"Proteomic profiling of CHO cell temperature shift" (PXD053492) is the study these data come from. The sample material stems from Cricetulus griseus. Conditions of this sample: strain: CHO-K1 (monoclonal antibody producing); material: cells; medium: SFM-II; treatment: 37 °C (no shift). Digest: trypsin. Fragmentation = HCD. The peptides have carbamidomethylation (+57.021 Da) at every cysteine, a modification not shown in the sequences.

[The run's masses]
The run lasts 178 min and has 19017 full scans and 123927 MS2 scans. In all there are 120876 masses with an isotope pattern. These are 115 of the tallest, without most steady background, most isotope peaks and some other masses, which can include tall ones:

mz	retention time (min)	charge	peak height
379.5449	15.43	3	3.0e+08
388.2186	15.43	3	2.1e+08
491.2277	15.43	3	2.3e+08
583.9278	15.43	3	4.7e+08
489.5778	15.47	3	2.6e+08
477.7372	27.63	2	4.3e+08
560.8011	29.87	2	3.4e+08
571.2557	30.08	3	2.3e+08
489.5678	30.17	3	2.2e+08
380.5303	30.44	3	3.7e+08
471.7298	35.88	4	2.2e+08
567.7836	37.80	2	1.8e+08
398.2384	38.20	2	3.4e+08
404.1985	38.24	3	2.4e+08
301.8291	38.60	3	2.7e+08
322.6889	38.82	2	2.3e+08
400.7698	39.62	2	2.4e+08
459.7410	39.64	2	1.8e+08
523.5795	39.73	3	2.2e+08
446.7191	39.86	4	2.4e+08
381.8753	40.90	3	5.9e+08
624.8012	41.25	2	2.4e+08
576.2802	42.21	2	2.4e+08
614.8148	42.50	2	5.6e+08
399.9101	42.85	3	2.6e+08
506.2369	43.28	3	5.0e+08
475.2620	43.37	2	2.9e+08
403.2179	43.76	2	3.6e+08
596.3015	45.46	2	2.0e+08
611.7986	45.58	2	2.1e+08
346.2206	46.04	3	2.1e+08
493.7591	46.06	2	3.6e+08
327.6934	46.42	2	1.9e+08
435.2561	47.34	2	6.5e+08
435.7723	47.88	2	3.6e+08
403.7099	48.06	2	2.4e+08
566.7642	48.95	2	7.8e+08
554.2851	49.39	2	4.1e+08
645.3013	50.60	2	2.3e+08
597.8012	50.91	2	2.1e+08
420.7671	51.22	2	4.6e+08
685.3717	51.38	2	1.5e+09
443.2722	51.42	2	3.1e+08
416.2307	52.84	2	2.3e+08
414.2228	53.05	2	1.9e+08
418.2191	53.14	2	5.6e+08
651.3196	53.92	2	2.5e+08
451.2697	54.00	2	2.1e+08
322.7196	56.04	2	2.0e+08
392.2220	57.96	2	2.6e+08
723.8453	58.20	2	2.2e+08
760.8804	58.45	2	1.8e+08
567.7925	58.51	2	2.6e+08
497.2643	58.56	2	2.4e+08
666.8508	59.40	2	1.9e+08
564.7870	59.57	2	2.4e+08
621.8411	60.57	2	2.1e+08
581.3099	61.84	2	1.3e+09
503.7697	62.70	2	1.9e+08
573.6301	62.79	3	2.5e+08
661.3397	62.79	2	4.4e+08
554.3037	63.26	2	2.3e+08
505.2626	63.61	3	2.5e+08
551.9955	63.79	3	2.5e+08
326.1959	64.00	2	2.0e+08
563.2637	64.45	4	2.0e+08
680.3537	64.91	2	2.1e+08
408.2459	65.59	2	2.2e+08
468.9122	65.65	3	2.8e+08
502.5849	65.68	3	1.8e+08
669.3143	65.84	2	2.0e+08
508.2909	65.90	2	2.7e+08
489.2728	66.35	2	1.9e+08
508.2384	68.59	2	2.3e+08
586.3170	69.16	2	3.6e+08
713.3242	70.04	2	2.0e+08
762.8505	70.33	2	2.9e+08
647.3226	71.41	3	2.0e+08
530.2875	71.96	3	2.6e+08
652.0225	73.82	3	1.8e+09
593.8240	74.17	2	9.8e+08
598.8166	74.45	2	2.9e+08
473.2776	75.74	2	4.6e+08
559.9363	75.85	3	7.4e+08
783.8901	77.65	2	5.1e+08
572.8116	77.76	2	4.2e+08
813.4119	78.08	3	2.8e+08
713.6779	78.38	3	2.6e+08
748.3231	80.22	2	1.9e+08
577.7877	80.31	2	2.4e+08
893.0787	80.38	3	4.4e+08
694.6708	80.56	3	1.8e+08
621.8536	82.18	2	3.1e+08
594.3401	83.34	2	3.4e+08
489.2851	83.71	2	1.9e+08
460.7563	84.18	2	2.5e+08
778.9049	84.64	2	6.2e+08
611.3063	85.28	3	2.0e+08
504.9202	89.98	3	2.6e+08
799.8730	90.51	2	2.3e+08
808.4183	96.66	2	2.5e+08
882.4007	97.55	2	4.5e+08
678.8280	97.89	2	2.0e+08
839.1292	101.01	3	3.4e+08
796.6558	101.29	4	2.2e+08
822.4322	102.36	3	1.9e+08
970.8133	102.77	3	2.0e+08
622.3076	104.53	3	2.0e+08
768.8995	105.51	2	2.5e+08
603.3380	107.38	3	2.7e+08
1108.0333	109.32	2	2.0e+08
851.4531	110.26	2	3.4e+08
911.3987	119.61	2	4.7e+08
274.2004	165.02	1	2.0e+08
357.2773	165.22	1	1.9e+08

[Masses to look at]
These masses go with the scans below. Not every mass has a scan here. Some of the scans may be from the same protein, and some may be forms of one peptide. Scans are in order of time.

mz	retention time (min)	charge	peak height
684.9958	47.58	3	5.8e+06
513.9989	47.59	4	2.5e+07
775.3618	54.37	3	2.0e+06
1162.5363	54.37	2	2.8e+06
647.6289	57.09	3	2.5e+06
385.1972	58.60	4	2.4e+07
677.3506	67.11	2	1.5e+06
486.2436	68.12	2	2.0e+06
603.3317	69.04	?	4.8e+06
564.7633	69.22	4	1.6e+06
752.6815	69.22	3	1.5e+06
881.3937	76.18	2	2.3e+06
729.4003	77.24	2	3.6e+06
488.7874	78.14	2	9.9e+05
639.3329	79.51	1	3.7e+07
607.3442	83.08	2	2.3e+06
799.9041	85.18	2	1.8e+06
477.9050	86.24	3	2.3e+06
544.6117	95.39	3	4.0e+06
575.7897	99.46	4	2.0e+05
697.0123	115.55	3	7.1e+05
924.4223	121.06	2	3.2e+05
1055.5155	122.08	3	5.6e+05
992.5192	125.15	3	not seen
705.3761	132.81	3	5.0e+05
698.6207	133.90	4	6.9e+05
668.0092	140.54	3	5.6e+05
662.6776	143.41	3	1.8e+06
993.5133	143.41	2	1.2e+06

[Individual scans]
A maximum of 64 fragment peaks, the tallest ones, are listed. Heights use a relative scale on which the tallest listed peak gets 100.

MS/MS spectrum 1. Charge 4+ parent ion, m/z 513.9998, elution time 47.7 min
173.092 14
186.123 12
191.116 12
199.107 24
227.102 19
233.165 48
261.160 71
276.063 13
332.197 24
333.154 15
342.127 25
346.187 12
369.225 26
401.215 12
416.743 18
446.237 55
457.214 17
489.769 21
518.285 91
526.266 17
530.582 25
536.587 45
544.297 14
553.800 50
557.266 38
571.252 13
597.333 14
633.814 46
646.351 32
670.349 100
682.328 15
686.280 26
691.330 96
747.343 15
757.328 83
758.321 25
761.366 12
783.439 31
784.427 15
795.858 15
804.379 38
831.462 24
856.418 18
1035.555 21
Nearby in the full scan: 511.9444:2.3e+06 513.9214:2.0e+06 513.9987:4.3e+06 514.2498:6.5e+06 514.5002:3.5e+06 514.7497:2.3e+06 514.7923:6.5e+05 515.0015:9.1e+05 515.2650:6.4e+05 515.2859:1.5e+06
Top candidate: IFANPEDCAGFGKGENAKK [confident, 99%]
Matched peaks: y6 at 646.351 | y8 at 831.462 | y9 2+ at 489.769 | y10 at 1035.555 | y10 2+ at 518.285 | y11 2+ at 553.800 | y12 2+ at 633.814 | y13 2+ at 691.330 | y15 2+ at 804.379 | y15 3+ at 536.587 | b2 at 261.160 | b3 at 332.197 | b4 at 446.237 | y13-H2O 2+ at 682.328 | y14-NH3 2+ at 747.343 | y15-NH3 2+ at 795.858 | b5-NH3 at 526.266 | a2 at 233.165 | GK internal at 186.123 | PE-CO internal at 199.107 | PE internal at 227.102 | DC internal at 276.063 | FAN internal at 333.154 | PED internal at 342.127

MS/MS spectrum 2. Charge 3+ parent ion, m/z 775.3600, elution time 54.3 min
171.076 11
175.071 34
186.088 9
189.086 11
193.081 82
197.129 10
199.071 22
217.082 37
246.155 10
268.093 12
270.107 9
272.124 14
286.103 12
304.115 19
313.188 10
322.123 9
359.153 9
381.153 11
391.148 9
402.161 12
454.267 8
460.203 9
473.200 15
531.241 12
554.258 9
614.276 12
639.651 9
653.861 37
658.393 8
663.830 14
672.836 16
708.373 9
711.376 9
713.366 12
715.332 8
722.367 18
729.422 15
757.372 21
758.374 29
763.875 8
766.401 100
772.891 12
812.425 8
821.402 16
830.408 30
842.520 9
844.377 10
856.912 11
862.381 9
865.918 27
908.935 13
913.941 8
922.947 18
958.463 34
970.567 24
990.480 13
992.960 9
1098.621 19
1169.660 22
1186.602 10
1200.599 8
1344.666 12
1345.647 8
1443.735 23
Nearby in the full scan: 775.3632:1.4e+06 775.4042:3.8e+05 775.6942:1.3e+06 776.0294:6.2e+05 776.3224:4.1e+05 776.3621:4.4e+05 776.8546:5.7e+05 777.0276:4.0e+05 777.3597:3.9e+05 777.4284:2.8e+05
Top candidate: VGDSTATTEKPVSAVTDANASESS [confident, 99%]
Matched peaks: y2 at 193.081 | y3 at 322.123 | b3 at 272.124 | b4 at 359.153 | b5 at 460.203 | b6 at 531.241 | b9 at 862.381 | b10 at 990.480 | b12 at 1186.602 | b14 at 1344.666 | b14 2+ at 672.836 | b15 at 1443.735 | b15 2+ at 722.367 | b16 2+ at 772.891 | b17 2+ at 830.408 | b18 2+ at 865.918 | b19 2+ at 922.947 | b20 2+ at 958.463 | y2-H2O at 175.071 | y3-H2O at 304.115 | y4-H2O at 391.148 | b7-H2O at 614.276 | b8-H2O at 715.332 | b9-H2O at 844.377 | b14-H2O 2+ at 663.830 | b15-H2O 2+ at 713.366 | b17-H2O 2+ at 821.402 | b18-H2O 2+ at 856.912 | b19-H2O 2+ at 913.941 | ST-H2O internal at 171.076 | AN internal at 186.088 | ST internal at 189.086 | PV internal at 197.129 | TD-H2O internal at 199.071 | TD internal at 217.082 | TDAN internal at 402.161 | EKPV internal at 454.267

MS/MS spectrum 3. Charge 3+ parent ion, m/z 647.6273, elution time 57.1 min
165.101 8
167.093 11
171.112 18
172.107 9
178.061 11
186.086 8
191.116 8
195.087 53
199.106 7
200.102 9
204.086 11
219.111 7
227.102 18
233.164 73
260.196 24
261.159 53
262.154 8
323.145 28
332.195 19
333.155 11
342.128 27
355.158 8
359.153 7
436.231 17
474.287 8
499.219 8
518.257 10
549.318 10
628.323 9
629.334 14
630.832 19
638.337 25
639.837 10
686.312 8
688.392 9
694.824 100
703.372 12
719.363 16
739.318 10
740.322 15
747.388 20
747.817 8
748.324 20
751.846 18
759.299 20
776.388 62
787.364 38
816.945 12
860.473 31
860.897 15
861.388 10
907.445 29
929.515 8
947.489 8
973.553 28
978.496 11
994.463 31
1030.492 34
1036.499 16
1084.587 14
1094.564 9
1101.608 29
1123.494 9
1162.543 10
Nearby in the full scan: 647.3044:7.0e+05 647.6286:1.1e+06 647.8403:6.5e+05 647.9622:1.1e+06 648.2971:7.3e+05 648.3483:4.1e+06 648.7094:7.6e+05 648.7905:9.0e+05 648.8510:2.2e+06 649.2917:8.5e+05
Top candidate: IFANP[Oxidation]EDCAGFGKGENAK [doubtful, 35%]
Matched peaks: y5 at 518.257 | y7 at 703.372 | y10 at 978.496 | y14 2+ at 748.324 | b2 at 261.159 | b3 at 332.195 | y14-H2O 2+ at 739.318 | a2 at 233.164

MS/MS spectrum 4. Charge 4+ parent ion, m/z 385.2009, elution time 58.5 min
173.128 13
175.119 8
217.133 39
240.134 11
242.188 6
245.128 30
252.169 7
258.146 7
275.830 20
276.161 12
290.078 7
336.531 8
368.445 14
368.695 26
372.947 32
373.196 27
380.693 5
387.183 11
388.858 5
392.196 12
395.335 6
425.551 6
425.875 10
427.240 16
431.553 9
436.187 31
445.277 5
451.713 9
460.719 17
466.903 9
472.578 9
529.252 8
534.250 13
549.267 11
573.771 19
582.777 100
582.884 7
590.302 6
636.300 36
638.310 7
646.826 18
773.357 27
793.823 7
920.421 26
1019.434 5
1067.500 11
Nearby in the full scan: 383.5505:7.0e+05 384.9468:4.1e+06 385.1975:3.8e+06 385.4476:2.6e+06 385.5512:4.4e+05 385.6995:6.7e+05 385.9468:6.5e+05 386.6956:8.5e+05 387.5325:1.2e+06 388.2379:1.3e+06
Top candidate: not identified

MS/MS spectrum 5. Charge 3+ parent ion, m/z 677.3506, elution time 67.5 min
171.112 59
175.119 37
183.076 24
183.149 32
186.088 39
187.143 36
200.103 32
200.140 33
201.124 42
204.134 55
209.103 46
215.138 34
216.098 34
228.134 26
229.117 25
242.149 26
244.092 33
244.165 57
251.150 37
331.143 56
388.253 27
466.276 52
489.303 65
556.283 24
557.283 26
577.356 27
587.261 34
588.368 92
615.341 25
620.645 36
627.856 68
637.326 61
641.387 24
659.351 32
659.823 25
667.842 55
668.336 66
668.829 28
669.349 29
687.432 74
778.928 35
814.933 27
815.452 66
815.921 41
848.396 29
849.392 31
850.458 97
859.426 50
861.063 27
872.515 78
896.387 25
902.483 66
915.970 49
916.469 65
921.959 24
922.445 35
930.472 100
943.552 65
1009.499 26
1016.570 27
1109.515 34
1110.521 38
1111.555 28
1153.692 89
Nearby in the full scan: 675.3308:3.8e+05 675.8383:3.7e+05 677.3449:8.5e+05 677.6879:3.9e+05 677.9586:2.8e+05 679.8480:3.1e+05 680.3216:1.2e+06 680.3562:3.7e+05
Top candidate: GLCGSCNKPIAGQVVTALGK [confident, 99%]
Matched peaks: y2 at 204.134 | y4 at 388.253 | y5 at 489.303 | y6 at 588.368 | y7 at 687.432 | y9 at 872.515 | y10 at 943.552 | y12 at 1153.692 | y12 2+ at 577.356 | y13 2+ at 641.387 | y17 2+ at 850.458 | y18 2+ at 930.472 | b2 at 171.112 | b3 at 331.143 | y18-NH3 2+ at 921.959 | IAG internal at 242.149

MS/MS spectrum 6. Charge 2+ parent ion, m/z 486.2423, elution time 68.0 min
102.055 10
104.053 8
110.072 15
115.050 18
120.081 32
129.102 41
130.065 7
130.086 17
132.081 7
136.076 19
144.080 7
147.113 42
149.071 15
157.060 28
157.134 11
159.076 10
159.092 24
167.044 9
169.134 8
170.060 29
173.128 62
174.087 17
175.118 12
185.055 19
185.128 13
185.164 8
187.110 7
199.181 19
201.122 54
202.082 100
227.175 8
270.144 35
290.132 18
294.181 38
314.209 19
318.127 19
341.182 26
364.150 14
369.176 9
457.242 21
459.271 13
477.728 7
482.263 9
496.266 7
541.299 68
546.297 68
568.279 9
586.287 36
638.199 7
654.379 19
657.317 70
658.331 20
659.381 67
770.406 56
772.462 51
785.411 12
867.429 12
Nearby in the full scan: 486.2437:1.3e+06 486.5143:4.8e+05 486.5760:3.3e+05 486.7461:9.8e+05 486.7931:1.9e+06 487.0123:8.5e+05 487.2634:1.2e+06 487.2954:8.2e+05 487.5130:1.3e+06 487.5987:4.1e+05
Top candidate: SNLAEYFK [confident, 99%]
Matched peaks: y1 at 147.113 | y2 at 294.181 | y3 at 457.242 | y4 at 586.287 | y5 at 657.317 | y6 at 770.406 | b2 at 202.082 | y1-H2O at 129.102 | y1-NH3 at 130.086 | y4-H2O at 568.279 | y7-NH3 at 867.429 | b2-NH3 at 185.055 | b4-NH3 at 369.176 | a2 at 174.087 | precursor-NH3 2+ at 477.728 | AEY internal at 364.150 | imm. E at 102.055 | imm. F at 120.081 | imm. Y at 136.076

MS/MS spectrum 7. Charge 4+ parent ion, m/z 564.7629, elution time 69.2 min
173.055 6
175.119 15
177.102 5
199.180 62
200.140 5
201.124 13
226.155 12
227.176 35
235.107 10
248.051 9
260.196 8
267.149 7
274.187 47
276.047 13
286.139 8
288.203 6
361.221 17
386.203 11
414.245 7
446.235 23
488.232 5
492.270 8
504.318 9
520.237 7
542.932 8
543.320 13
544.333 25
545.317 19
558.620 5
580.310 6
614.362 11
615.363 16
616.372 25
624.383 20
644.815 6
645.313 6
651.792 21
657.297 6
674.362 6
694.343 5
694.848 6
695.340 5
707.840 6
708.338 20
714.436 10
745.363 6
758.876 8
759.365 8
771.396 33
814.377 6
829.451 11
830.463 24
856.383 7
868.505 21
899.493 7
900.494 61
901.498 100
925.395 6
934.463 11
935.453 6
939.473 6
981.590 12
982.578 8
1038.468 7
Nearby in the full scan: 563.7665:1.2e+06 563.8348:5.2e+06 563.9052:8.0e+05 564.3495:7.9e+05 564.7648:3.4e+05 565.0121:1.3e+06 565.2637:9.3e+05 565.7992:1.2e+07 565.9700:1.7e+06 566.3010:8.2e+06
Top candidate: GDFFYHSENPKYPEVGDVR [confident, 99%]
Matched peaks: y1 at 175.119 | y2 at 274.187 | y4 at 446.235 | y7 at 771.396 | y7 2+ at 386.203 | y8 at 934.463 | y10 2+ at 580.310 | y13 2+ at 745.363 | y14 3+ at 542.932 | y17 3+ at 695.340 | b2 at 173.055 | b14 2+ at 856.383

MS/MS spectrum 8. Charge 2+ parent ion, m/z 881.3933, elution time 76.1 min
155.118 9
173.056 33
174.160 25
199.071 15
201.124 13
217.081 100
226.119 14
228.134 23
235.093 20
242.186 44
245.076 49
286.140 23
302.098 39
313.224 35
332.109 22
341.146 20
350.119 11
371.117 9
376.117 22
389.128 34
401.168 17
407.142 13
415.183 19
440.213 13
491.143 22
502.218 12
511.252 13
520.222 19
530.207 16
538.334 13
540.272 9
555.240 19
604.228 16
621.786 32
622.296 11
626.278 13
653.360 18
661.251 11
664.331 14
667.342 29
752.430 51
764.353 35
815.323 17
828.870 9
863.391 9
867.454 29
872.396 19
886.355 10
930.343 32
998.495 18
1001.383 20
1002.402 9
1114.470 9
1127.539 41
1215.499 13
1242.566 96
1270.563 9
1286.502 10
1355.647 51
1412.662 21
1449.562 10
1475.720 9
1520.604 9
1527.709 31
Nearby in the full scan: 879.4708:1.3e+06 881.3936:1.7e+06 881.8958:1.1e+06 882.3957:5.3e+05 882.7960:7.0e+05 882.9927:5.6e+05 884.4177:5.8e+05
Top candidate: IKAPQDVDMEDLGDES [confident, 99%]
Matched peaks: y2 at 235.093 | y3 at 350.119 | y4 at 407.142 | y5 at 520.222 | y13 at 1449.562 | y14 at 1520.604 | b2 at 242.186 | b3 at 313.224 | b5 at 538.334 | b6 at 653.360 | b7 at 752.430 | b8 at 867.454 | b9 at 998.495 | b10 at 1127.539 | b11 at 1242.566 | b11 2+ at 621.786 | b12 at 1355.647 | b13 at 1412.662 | b14 at 1527.709 | b14 2+ at 764.353 | b15 2+ at 828.870 | y2-H2O at 217.081 | y3-H2O at 332.109 | y4-H2O at 389.128 | y5-H2O at 502.218 | precursor-H2O 2+ at 872.396 | GD internal at 173.056 | PQ internal at 226.119 | ED internal at 245.076 | DLG internal at 286.140 | GDE internal at 302.098 | PQD internal at 341.146 | DME internal at 376.117 | DLGD internal at 401.168 | EDLG internal at 415.183 | PQDV internal at 440.213 | DMED internal at 491.143 | PQDVD internal at 555.240

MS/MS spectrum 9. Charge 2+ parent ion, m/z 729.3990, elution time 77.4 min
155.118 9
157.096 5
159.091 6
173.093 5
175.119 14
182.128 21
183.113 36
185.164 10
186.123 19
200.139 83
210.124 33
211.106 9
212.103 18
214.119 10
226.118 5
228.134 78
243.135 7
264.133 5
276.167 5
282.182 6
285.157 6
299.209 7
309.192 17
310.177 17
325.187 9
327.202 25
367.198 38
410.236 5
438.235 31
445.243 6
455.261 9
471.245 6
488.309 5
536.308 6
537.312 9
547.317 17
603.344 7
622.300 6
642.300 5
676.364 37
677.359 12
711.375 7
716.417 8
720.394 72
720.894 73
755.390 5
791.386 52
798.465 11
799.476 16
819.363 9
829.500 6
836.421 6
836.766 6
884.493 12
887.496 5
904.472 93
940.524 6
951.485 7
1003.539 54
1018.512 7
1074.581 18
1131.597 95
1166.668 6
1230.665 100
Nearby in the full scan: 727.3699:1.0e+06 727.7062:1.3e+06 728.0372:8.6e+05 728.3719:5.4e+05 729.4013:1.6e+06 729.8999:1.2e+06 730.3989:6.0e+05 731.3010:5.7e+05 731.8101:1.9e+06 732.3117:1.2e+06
Top candidate: QVVGAVIDEGLTTR [confident, 99%]
Matched peaks: y1 at 175.119 | y2 at 276.167 | y5 at 547.317 | y6 at 676.364 | y7 at 791.386 | y8 at 904.472 | y9 at 1003.539 | y10 at 1074.581 | y11 at 1131.597 | y12 at 1230.665 | b2 at 228.134 | b3 at 327.202 | b5 at 455.261 | b2-H2O at 210.124 | b2-NH3 at 211.106 | b3-H2O at 309.192 | b3-NH3 at 310.177 | b4-NH3 at 367.198 | b5-NH3 at 438.235 | b10-NH3 at 951.485 | a2 at 200.139 | a3 at 299.209 | precursor-H2O 2+ at 720.394 | VG internal at 157.096 | precursor-H2O 2+ isotope at 720.894

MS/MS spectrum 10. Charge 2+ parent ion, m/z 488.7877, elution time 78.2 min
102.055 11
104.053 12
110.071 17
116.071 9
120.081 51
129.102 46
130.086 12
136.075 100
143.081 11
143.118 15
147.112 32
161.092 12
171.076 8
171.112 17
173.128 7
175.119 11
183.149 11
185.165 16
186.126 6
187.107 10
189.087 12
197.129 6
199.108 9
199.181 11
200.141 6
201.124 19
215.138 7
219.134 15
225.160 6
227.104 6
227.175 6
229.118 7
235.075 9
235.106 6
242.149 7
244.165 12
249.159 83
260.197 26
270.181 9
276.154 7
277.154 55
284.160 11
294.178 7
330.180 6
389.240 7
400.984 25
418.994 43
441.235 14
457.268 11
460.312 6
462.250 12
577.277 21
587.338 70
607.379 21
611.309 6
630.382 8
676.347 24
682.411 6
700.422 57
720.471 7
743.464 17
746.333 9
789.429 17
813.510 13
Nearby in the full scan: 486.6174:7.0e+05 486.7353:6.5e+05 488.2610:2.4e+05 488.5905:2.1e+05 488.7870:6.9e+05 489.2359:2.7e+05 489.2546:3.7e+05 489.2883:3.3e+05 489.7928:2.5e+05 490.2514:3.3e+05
Top candidate: YLLPTLEK [confident, 99%]
Matched peaks: y1 at 147.112 | y2 at 276.154 | y3 at 389.240 | y5 at 587.338 | y6 at 700.422 | y7 at 813.510 | b2 at 277.154 | y1-H2O at 129.102 | y1-NH3 at 130.086 | y6-H2O at 682.411 | a2 at 249.159 | PTLE internal at 441.235 | imm. E at 102.055 | imm. Y at 136.075

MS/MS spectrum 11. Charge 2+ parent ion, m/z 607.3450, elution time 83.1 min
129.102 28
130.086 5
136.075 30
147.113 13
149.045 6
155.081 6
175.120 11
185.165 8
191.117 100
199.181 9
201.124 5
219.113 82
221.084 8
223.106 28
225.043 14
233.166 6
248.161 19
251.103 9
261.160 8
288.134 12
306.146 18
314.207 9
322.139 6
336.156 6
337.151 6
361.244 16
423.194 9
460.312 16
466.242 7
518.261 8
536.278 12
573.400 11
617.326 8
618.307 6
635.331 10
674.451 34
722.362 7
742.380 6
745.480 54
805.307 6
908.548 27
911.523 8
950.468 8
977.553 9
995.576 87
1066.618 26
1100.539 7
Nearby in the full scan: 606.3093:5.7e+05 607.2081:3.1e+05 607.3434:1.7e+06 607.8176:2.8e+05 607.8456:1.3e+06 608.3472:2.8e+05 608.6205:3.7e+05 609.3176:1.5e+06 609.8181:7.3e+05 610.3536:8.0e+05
Top candidate: FASYATIVLTK [confident, 99%]
Matched peaks: y1 at 147.113 | y2 at 248.161 | y3 at 361.244 | y4 at 460.312 | y5 at 573.400 | y6 at 674.451 | y7 at 745.480 | y8 at 908.548 | y9 at 995.576 | y10 at 1066.618 | b2 at 219.113 | b3 at 306.146 | y1-H2O at 129.102 | y1-NH3 at 130.086 | y9-H2O at 977.553 | b3-H2O at 288.134 | a2 at 191.117 | SY-CO internal at 223.106 | SY internal at 251.103 | TIV internal at 314.207 | ASY internal at 322.139 | YAT internal at 336.156 | imm. Y at 136.075

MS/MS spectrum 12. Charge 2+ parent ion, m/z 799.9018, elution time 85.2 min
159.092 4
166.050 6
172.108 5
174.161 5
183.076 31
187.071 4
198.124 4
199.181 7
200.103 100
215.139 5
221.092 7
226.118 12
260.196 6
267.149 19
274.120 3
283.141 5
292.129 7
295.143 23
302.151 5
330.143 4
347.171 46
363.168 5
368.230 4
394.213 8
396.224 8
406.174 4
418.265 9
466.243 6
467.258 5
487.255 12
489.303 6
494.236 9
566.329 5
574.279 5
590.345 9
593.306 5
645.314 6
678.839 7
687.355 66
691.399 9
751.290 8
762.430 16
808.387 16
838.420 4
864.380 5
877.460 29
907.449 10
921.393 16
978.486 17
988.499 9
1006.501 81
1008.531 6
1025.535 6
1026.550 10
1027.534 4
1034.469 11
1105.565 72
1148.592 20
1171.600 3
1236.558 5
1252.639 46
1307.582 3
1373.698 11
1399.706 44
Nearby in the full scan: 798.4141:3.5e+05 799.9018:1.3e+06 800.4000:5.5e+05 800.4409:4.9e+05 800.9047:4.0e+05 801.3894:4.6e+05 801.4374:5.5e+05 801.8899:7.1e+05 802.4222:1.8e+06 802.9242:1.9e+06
Top candidate: AQFFVEDATTASALK [confident, 99%]
Matched peaks: y2 at 260.196 | y4 at 418.265 | y5 at 489.303 | y6 at 590.345 | y7 at 691.399 | y8 at 762.430 | y9 at 877.460 | y10 at 1006.501 | y11 at 1105.565 | y12 at 1252.639 | y13 at 1399.706 | b2 at 200.103 | b3 at 347.171 | b4 at 494.236 | b5 at 593.306 | y10-H2O at 988.499 | b2-NH3 at 183.076 | b3-NH3 at 330.143 | a2 at 172.108 | a4 at 466.243 | DA internal at 187.071 | FF-CO internal at 267.149 | FF internal at 295.143 | FFV internal at 394.213

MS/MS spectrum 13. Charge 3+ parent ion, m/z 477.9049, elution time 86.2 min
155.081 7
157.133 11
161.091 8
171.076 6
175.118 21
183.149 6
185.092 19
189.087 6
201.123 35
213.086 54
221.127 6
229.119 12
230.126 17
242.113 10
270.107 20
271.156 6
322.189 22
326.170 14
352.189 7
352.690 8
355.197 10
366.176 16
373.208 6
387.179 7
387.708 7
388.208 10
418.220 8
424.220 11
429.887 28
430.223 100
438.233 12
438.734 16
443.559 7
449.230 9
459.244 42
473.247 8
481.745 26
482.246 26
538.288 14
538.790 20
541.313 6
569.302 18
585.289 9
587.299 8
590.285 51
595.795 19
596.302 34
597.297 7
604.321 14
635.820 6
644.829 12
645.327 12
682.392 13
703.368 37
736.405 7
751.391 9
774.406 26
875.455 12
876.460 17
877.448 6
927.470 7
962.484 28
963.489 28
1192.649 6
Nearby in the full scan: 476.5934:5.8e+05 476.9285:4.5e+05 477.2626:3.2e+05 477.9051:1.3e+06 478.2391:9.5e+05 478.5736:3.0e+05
Top candidate: SGPDLSTALMHFR [confident, 99%]
Matched peaks: y1 at 175.118 | y2 at 322.189 | y3 at 459.244 | y3 2+ at 230.126 | y4 at 590.285 | y5 at 703.368 | y5 2+ at 352.189 | y6 at 774.406 | y6 2+ at 387.708 | y7 at 875.455 | y7 2+ at 438.233 | y8 at 962.484 | y8 2+ at 481.745 | y9 2+ at 538.288 | y10 2+ at 595.795 | y11 3+ at 429.887 | b3 at 242.113 | y11-NH3 2+ at 635.820 | GPD internal at 270.107 | PDL internal at 326.170 | LSTA internal at 373.208 | PDLSTA internal at 585.289 | y8 2+ isotope at 482.246 | y8 isotope at 963.489

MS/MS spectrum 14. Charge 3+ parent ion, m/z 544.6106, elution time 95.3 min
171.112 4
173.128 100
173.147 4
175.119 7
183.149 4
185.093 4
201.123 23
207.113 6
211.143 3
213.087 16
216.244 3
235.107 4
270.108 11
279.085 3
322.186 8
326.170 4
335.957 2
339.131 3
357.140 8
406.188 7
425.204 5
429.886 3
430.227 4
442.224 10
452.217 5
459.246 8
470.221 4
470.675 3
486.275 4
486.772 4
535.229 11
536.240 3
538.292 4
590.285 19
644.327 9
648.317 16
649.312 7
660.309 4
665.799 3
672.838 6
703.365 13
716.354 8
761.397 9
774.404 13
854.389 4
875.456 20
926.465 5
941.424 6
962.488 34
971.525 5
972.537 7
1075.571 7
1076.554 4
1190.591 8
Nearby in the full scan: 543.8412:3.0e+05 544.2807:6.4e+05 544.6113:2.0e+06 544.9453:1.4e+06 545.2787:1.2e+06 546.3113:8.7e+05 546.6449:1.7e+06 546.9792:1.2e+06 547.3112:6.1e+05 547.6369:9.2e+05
Against scan 13, this peptide measures about 200.12 Da heavier. Recurring here: scan 13's y2, y3, y4, y5, y6, y7, y8 and y9 2+. Shifted by that mass: that scan's b3 to 442.224 (b5 here).
Top candidate: SLSGPDLSTALMHFR [confident, 99%]
Matched peaks: y1 at 175.119 | y2 at 322.186 | y3 at 459.246 | y4 at 590.285 | y5 at 703.365 | y6 at 774.404 | y7 at 875.456 | y8 at 962.488 | y9 at 1075.571 | y9 2+ at 538.292 | y10 at 1190.591 | y11 2+ at 644.327 | y12 2+ at 672.838 | y13 2+ at 716.354 | b2 at 201.123 | b5 at 442.224 | a2 at 173.128 | PD-CO internal at 185.093 | PD internal at 213.087 | GPD internal at 270.108 | PDL internal at 326.170 | SGPD internal at 357.140

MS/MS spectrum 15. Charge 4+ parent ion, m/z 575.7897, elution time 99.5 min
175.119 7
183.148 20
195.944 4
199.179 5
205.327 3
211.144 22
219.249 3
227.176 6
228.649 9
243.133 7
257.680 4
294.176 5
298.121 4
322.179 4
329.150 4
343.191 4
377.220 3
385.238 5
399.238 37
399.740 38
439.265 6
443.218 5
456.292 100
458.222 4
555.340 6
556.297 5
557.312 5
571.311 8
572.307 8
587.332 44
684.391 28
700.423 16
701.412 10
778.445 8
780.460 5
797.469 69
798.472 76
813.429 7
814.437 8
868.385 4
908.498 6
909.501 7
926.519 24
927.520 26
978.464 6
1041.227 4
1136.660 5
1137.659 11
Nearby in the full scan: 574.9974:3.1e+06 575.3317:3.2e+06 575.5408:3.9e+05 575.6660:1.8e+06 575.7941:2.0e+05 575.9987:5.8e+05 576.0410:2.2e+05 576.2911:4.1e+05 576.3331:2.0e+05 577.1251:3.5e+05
Top candidate: SVSTHYQRM[Oxidation]HPYIKFSFR [tentative, 55%]
Matched peaks: y1 at 175.119 | y4 at 556.297 | y5 at 684.391 | y6 at 797.469 | y6 2+ at 399.238 | y12 2+ at 813.429 | y6-NH3 at 780.460 | b6-H2O 2+ at 329.150 | y6 2+ isotope at 399.740
Probably co-isolated: LKEAELLEPLMPAIR, charge 3, m/z 575.00; its peaks: y4 at 456.292 | b5 at 571.311 | y6 at 700.423 | b8 at 926.519 | b10 at 1136.660

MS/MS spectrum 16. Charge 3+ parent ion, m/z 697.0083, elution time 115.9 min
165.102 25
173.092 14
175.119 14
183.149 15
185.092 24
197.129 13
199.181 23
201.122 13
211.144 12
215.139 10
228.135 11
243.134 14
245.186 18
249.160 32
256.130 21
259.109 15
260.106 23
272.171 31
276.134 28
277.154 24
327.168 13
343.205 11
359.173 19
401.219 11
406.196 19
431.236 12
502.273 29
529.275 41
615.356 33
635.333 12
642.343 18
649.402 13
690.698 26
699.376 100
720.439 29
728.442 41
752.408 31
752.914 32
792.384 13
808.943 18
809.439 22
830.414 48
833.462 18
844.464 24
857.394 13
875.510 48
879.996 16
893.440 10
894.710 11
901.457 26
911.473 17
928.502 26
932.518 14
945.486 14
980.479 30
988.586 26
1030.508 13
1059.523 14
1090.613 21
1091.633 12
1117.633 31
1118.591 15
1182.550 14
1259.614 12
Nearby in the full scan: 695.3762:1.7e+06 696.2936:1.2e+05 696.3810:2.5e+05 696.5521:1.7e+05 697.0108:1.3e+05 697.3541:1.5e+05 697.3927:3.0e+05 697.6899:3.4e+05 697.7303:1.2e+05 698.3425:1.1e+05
Top candidate: LKTLEEDVMEAMGIQEPR [fairly confident, 90%]
Matched peaks: y1 at 175.119 | y2 at 272.171 | y3 at 401.219 | y4 at 529.275 | y6 at 699.376 | y7 at 830.414 | y8 at 901.457 | y9 at 1030.508 | b8 at 928.502 | b9 at 1059.523 | b11 at 1259.614 | y4-H2O 2+ at 256.130 | b8-NH3 at 911.473 | AMG internal at 260.106
Probably co-isolated: YLELFLLAQQR, charge 2, m/z 697.39; its peaks: b2 at 277.154 | b3 at 406.196 | y3 at 431.236 | y4 at 502.273 | y5 at 615.356 | y6 at 728.442 | y7 at 875.510 | y9 at 1117.633

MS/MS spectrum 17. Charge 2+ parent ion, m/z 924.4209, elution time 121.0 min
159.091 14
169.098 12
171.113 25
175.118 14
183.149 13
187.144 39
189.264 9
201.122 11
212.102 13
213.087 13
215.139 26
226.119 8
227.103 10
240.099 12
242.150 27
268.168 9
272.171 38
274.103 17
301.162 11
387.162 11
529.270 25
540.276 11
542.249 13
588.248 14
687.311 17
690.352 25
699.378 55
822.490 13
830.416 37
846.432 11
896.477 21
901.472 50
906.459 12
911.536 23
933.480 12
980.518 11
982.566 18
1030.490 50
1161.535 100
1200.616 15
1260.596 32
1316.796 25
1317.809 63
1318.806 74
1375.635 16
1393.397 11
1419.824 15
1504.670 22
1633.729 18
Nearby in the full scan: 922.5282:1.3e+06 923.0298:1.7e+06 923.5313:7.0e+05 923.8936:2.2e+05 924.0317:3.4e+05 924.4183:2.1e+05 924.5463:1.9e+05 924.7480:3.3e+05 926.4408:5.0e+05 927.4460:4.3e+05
Compared with scan 16, this peptide measures about 241.18 Da lighter. The peaks in common include scan 16's y1, y2, y4, y6, y7 and y9. Shifted by that mass: that scan's b8 to 687.311 (b6 here).
Top candidate: TLEEDVMEAMGIQEPR [fairly confident, 90%]
Matched peaks: y1 at 175.118 | y2 at 272.171 | y4 at 529.270 | y6 at 699.378 | y7 at 830.416 | y9 at 1030.490 | y10 at 1161.535 | y11 at 1260.596 | y12 at 1375.635 | y13 at 1504.670 | y14 at 1633.729 | b2 at 215.139 | b5 at 588.248 | b6 at 687.311 | a2 at 187.144 | GI internal at 171.113 | EP internal at 227.103 | IQ internal at 242.150

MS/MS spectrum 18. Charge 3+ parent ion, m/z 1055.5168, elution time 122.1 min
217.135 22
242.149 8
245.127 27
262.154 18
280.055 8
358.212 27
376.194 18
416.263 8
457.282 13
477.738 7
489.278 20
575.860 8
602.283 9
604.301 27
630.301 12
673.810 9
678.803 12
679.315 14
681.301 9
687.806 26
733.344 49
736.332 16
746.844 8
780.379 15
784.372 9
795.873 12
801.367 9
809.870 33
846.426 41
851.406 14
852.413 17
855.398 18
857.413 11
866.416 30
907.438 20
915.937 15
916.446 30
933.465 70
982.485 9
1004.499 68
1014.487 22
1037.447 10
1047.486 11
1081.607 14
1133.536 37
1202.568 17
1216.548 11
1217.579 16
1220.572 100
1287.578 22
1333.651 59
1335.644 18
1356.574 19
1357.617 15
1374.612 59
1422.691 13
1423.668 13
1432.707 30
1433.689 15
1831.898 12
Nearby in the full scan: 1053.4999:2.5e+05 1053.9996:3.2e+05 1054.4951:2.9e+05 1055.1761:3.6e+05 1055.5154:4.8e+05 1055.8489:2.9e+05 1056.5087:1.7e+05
Top candidate: FGPNHQVAYSDASPFLVLSEASLEDLNSR selected as M+1 [confident, 99%]
Matched peaks: y2 at 262.154 | y3 at 376.194 | y4 at 489.278 | y5 at 604.301 | y6 at 733.344 | y7 at 846.426 | y8 at 933.465 | y9 at 1004.499 | y10 at 1133.536 | y11 at 1220.572 | y12 at 1333.651 | y13 at 1432.707 | b6 at 681.301 | b7 at 780.379 | b8 at 851.406 | b9 at 1014.487 | b11 at 1216.548 | b12 at 1287.578 | b13 at 1374.612 | b13 2+ at 687.806 | b14 2+ at 736.332 | b15 2+ at 809.870 | b16 2+ at 866.416 | b17 2+ at 915.937 | y2-NH3 at 245.127 | y8-NH3 at 916.446 | y11-H2O at 1202.568 | y11-NH3 2+ at 602.283 | y26-H2O 2+ at 1422.691 | b13-H2O at 1356.574 | b13-H2O 2+ at 678.803 | b15-NH3 2+ at 801.367 | b16-H2O 2+ at 857.413 | b17-NH3 2+ at 907.438 | PFL internal at 358.212 | PFLV internal at 457.282 | b8 isotope at 852.413

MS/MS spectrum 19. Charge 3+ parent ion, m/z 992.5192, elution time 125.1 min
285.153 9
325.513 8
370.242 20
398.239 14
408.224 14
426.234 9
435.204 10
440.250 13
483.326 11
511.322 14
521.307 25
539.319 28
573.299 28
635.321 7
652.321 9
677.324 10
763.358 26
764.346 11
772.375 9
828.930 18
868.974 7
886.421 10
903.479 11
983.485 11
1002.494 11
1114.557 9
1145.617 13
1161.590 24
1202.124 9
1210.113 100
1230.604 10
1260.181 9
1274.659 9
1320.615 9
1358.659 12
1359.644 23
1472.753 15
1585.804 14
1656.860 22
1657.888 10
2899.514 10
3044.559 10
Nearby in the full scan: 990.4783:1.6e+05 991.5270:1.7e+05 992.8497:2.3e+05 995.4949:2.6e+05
Top candidate: AATLTVPPPEDVQPSAQQLELLELEMR [fairly confident, 90%]
Matched peaks: y3 at 435.204 | y5 at 677.324 | y9 at 1145.617 | y12 at 1472.753 | y14 at 1656.860 | y14 2+ at 828.930 | y20 2+ at 1161.590 | y21 2+ at 1210.113 | b5-H2O at 440.250 | b6-H2O at 539.319
Probably co-isolated: GLGGILLEDIEEGLPNSQK, charge 2, m/z 991.52; its peaks: b4 at 285.153 | b5 at 398.239 | b6 at 511.322 | y5 at 573.299

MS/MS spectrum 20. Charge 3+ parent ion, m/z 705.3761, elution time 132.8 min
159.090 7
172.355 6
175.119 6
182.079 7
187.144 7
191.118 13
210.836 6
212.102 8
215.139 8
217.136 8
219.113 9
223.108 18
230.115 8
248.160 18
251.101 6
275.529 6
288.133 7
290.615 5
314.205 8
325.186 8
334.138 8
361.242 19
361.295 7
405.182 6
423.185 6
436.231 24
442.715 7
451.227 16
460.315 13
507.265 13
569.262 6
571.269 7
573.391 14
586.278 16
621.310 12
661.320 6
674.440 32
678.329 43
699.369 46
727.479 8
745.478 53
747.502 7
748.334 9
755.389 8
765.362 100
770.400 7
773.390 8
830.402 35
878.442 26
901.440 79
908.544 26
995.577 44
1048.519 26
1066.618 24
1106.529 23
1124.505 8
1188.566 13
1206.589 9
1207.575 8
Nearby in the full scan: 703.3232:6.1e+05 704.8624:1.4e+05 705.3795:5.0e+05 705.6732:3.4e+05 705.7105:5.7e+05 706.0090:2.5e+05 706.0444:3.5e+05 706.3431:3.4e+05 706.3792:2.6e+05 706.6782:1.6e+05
Against scan 11, the neutral mass is about 900.43 Da heavier. Recurring here: scan 11's y3, y4, y5, y6, y7, y8, y9 and y10. Shifted by that mass: that scan's b3 to 1206.589 (b11 here).
Top candidate: KDNEVLMAFASYATIVLTK [confident, 99%]
Matched peaks: y2 at 248.160 | y3 at 361.242 | y4 at 460.315 | y5 at 573.391 | y6 at 674.440 | y7 at 745.478 | y8 at 908.544 | y9 at 995.577 | y10 at 1066.618 | b5 at 586.278 | b6 at 699.369 | b7 at 830.402 | b8 at 901.440 | b8 2+ at 451.227 | b9 at 1048.519 | b11 at 1206.589 | y7-H2O at 727.479 | b5-NH3 at 569.262 | b8-NH3 2+ at 442.715 | b11-H2O at 1188.566 | TI-CO internal at 187.144 | AF-CO internal at 191.118 | TI internal at 215.139 | AF internal at 219.113 | SY-CO internal at 223.108 | SY internal at 251.101 | TIV internal at 314.205 | SYAT internal at 423.185

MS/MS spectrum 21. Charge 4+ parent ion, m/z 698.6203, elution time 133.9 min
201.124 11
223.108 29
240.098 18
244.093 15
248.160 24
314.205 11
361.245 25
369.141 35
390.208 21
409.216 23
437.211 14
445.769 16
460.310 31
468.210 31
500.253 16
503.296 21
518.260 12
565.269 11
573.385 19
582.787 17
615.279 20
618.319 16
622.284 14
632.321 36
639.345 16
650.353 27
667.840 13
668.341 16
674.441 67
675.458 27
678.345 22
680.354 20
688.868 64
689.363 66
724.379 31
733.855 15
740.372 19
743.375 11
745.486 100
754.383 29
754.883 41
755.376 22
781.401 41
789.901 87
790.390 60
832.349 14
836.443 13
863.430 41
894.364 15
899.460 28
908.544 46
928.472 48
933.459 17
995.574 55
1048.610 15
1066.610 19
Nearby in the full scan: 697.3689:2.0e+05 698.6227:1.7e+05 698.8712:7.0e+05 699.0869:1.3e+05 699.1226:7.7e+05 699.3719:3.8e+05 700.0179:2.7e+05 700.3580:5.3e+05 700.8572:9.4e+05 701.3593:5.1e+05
Against scan 20, this peptide measures about 677.35 Da heavier. The peaks in common include scan 20's y2, y3, y4, y6, y7, y8, y9 and y10. Shifted by that mass, divided by the ion's charge: that scan's b8 2+ to 789.901 (b14 2+ here).
Top candidate: ADLHQLKDNEVLMAFASYATIVLTK [confident, 99%]
Matched peaks: y2 at 248.160 | y3 at 361.245 | y4 at 460.310 | y6 at 674.441 | y7 at 745.486 | y8 at 908.544 | y9 at 995.574 | y10 at 1066.610 | b4 at 437.211 | b5 at 565.269 | b6 at 678.345 | b9 2+ at 518.260 | b10 2+ at 582.787 | b11 2+ at 632.321 | b12 2+ at 688.868 | b13 2+ at 754.383 | b14 2+ at 789.901 | b15 2+ at 863.430 | b20 3+ at 740.372 | y8-H2O 2+ at 445.769 | y10-H2O at 1048.610 | b12-NH3 2+ at 680.354 | b14-NH3 2+ at 781.401 | b17-H2O 2+ at 933.459 | a4 at 409.216 | NE internal at 244.093 | TIV internal at 314.205 | b13 2+ isotope at 754.883

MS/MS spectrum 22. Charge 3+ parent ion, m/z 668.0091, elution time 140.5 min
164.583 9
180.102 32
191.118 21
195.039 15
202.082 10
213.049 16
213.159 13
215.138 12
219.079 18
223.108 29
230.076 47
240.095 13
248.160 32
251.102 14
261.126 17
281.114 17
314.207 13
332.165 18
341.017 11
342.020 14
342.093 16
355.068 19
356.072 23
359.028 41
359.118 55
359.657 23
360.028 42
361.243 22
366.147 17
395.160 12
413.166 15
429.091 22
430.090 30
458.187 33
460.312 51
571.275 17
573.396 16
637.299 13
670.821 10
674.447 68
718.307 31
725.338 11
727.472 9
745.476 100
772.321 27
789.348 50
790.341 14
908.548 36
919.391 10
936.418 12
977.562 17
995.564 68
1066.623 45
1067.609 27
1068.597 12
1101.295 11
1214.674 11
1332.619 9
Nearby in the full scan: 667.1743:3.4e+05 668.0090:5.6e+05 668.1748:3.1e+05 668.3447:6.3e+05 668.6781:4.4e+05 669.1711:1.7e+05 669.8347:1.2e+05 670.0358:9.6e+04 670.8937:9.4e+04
Relative to scan 20, the neutral mass is about 112.10 Da lighter. Shared peaks include that scan's y3, y4, y5, y6, y7, y8, y9 and y10. Shifted by that mass: scan 20's b7 to 718.307 (b6 here), b8 to 789.348 (b7 here), b9 to 936.418 (b8 here).
Top candidate: DNEVLM[Oxidation]AFASYATIVLTK [confident, 99%]
Matched peaks: y2 at 248.160 | y3 at 361.243 | y4 at 460.312 | y5 at 573.396 | y6 at 674.447 | y7 at 745.476 | y8 at 908.548 | y9 at 995.564 | y10 at 1066.623 | b2 at 230.076 | b3 at 359.118 | b4 at 458.187 | b5 at 571.275 | b6 at 718.307 | b7 at 789.348 | b8 at 936.418 | y7-H2O at 727.472 | y9-H2O at 977.562 | b2-NH3 at 213.049 | b3-NH3 at 342.093 | b7-NH3 at 772.321 | b8-NH3 at 919.391 | a2 at 202.082 | VL internal at 213.159 | TI internal at 215.138 | M[Oxidation]A internal at 219.079 | SY-CO internal at 223.108 | SY internal at 251.102 | LM[Oxidation] internal at 261.126 | TIV internal at 314.207 | LM[Oxidation]A internal at 332.165 | M[Oxidation]AF internal at 366.147

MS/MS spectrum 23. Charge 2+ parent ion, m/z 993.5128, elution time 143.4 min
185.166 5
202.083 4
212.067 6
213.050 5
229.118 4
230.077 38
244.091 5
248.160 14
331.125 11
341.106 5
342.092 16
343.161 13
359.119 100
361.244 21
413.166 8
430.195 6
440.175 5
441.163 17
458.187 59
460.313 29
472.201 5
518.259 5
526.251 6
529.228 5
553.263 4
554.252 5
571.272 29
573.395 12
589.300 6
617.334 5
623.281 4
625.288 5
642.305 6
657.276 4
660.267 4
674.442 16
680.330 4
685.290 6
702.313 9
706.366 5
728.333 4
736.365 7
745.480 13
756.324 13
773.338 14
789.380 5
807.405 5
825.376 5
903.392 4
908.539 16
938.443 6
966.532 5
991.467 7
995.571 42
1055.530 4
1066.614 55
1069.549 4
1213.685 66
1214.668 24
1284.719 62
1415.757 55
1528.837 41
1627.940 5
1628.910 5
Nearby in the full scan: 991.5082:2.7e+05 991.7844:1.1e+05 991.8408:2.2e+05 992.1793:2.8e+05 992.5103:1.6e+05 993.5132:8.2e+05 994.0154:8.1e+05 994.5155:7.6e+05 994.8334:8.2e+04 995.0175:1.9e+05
Against scan 22, the neutral mass is about 15.99 Da lighter. The peaks in common include that scan's y3, y4, y5, y6, y7, y8, y9 and y10. Shifted by that mass: scan 22's b6 to 702.313.
Top candidate: DNEVLMAFASYATIVLTK [confident, 98%]
Matched peaks: y2 at 248.160 | y3 at 361.244 | y4 at 460.313 | y5 at 573.395 | y6 at 674.442 | y7 at 745.480 | y8 at 908.539 | y9 at 995.571 | y10 at 1066.614 | y11 at 1213.685 | y12 at 1284.719 | y13 at 1415.757 | y14 at 1528.837 | b2 at 230.077 | b3 at 359.119 | b4 at 458.187 | b5 at 571.272 | b6 at 702.313 | b2-H2O at 212.067 | b2-NH3 at 213.050 | b3-H2O at 341.106 | b3-NH3 at 342.092 | b4-H2O at 440.175 | b4-NH3 at 441.163 | b5-H2O at 553.263 | b5-NH3 at 554.252 | b6-NH3 at 685.290 | b7-NH3 at 756.324 | b8-NH3 at 903.392 | a2 at 202.083 | a3 at 331.125 | a4 at 430.195 | EV internal at 229.118 | NE internal at 244.091 | NEV internal at 343.161

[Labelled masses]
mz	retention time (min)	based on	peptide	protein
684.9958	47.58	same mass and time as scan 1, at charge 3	IFANPEDCAGFGKGENAKK	Microsomal glutathione S-transferase 1 (A0A061HWY0)
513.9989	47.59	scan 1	IFANPEDCAGFGKGENAKK	Microsomal glutathione S-transferase 1 (A0A061HWY0)
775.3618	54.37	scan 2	VGDSTATTEKPVSAVTDANASESS	Gorasp2
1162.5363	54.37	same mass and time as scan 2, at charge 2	VGDSTATTEKPVSAVTDANASESS	Gorasp2
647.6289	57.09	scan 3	IFANP[Oxidation]EDCAGFGKGENAK (only a guess)	Microsomal glutathione S-transferase 1 (A0A061HWY0), if the peptide is right
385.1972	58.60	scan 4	unassigned	-
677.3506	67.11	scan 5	GLCGSCNKPIAGQVVTALGK	Tgfb1i1
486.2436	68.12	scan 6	SNLAEYFK	Nuclear RNA export factor 1 (G3II27)
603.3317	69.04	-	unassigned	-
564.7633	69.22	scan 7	GDFFYHSENPKYPEVGDVR	Tmem43
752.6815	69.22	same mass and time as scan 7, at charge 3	GDFFYHSENPKYPEVGDVR	Tmem43
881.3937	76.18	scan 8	IKAPQDVDMEDLGDES	LBH domain-containing protein (A0A061I9Q3)
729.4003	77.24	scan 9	QVVGAVIDEGLTTR	LBH domain-containing protein (A0A061I9Q3)
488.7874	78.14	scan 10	YLLPTLEK	Caap1
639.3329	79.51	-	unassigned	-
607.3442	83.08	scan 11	FASYATIVLTK	Microsomal glutathione S-transferase 1 (A0A061HWY0)
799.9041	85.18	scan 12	AQFFVEDATTASALK	Nuclear RNA export factor 1 (G3II27)
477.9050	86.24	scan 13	SGPDLSTALMHFR	Microsomal glutathione S-transferase 1 (A0A061HWY0)
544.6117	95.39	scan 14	SLSGPDLSTALMHFR	Microsomal glutathione S-transferase 1 (A0A061HWY0)
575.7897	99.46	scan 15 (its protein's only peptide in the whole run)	SVSTHYQRM[Oxidation]HPYIKFSFR (uncertain)	Znf462, if the peptide is right (rests on one peptide)
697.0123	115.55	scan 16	LKTLEEDVMEAMGIQEPR	Mrpl24
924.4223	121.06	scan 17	TLEEDVMEAMGIQEPR	Mrpl24
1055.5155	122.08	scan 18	FGPNHQVAYSDASPFLVLSEASLEDLNSR selected as M+1	Mtarc1
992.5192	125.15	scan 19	AATLTVPPPEDVQPSAQQLELLELEMR	Caap1
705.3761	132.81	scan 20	KDNEVLMAFASYATIVLTK	Microsomal glutathione S-transferase 1 (A0A061HWY0)
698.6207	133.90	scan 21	ADLHQLKDNEVLMAFASYATIVLTK	Microsomal glutathione S-transferase 1 (A0A061HWY0)
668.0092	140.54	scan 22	DNEVLM[Oxidation]AFASYATIVLTK	Microsomal glutathione S-transferase 1 (A0A061HWY0)
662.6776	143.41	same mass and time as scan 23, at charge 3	DNEVLMAFASYATIVLTK	Microsomal glutathione S-transferase 1 (A0A061HWY0)
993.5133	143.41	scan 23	DNEVLMAFASYATIVLTK	Microsomal glutathione S-transferase 1 (A0A061HWY0)

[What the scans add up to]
- Scans 1, 11, 13, 14, 20, 21, 22 and 23: 7 peptides of Microsomal glutathione S-transferase 1 (H671_8g19410, A0A061HWY0). These scans cover residues 93-117, 134-152 and 185-199 of its 246 residues. Scan 3 may belong here too.
- Scans 6 and 12: 2 peptides of Nuclear RNA export factor 1 (H671_3g9643, G3II27). These scans cover residues 161-175 and 432-439 of its 621 residues.
- Scans 8 and 9: 2 peptides of LBH domain-containing protein (H671_3g9655, A0A061I9Q3). These scans cover residues 214-227 and 287-302 of its 302 residues.
- Scans 10 and 19: 2 peptides of Caspase activity and apoptosis inhibitor 1 isoform X3 (Caap1, A0A061IEQ6). These scans cover residues 85-92 and 325-351 of its 368 residues.
- Scans 16 and 17: 2 peptides of Large ribosomal subunit protein uL24m (Mrpl24, G3HG71). These scans cover residues 191-208 of its 216 residues.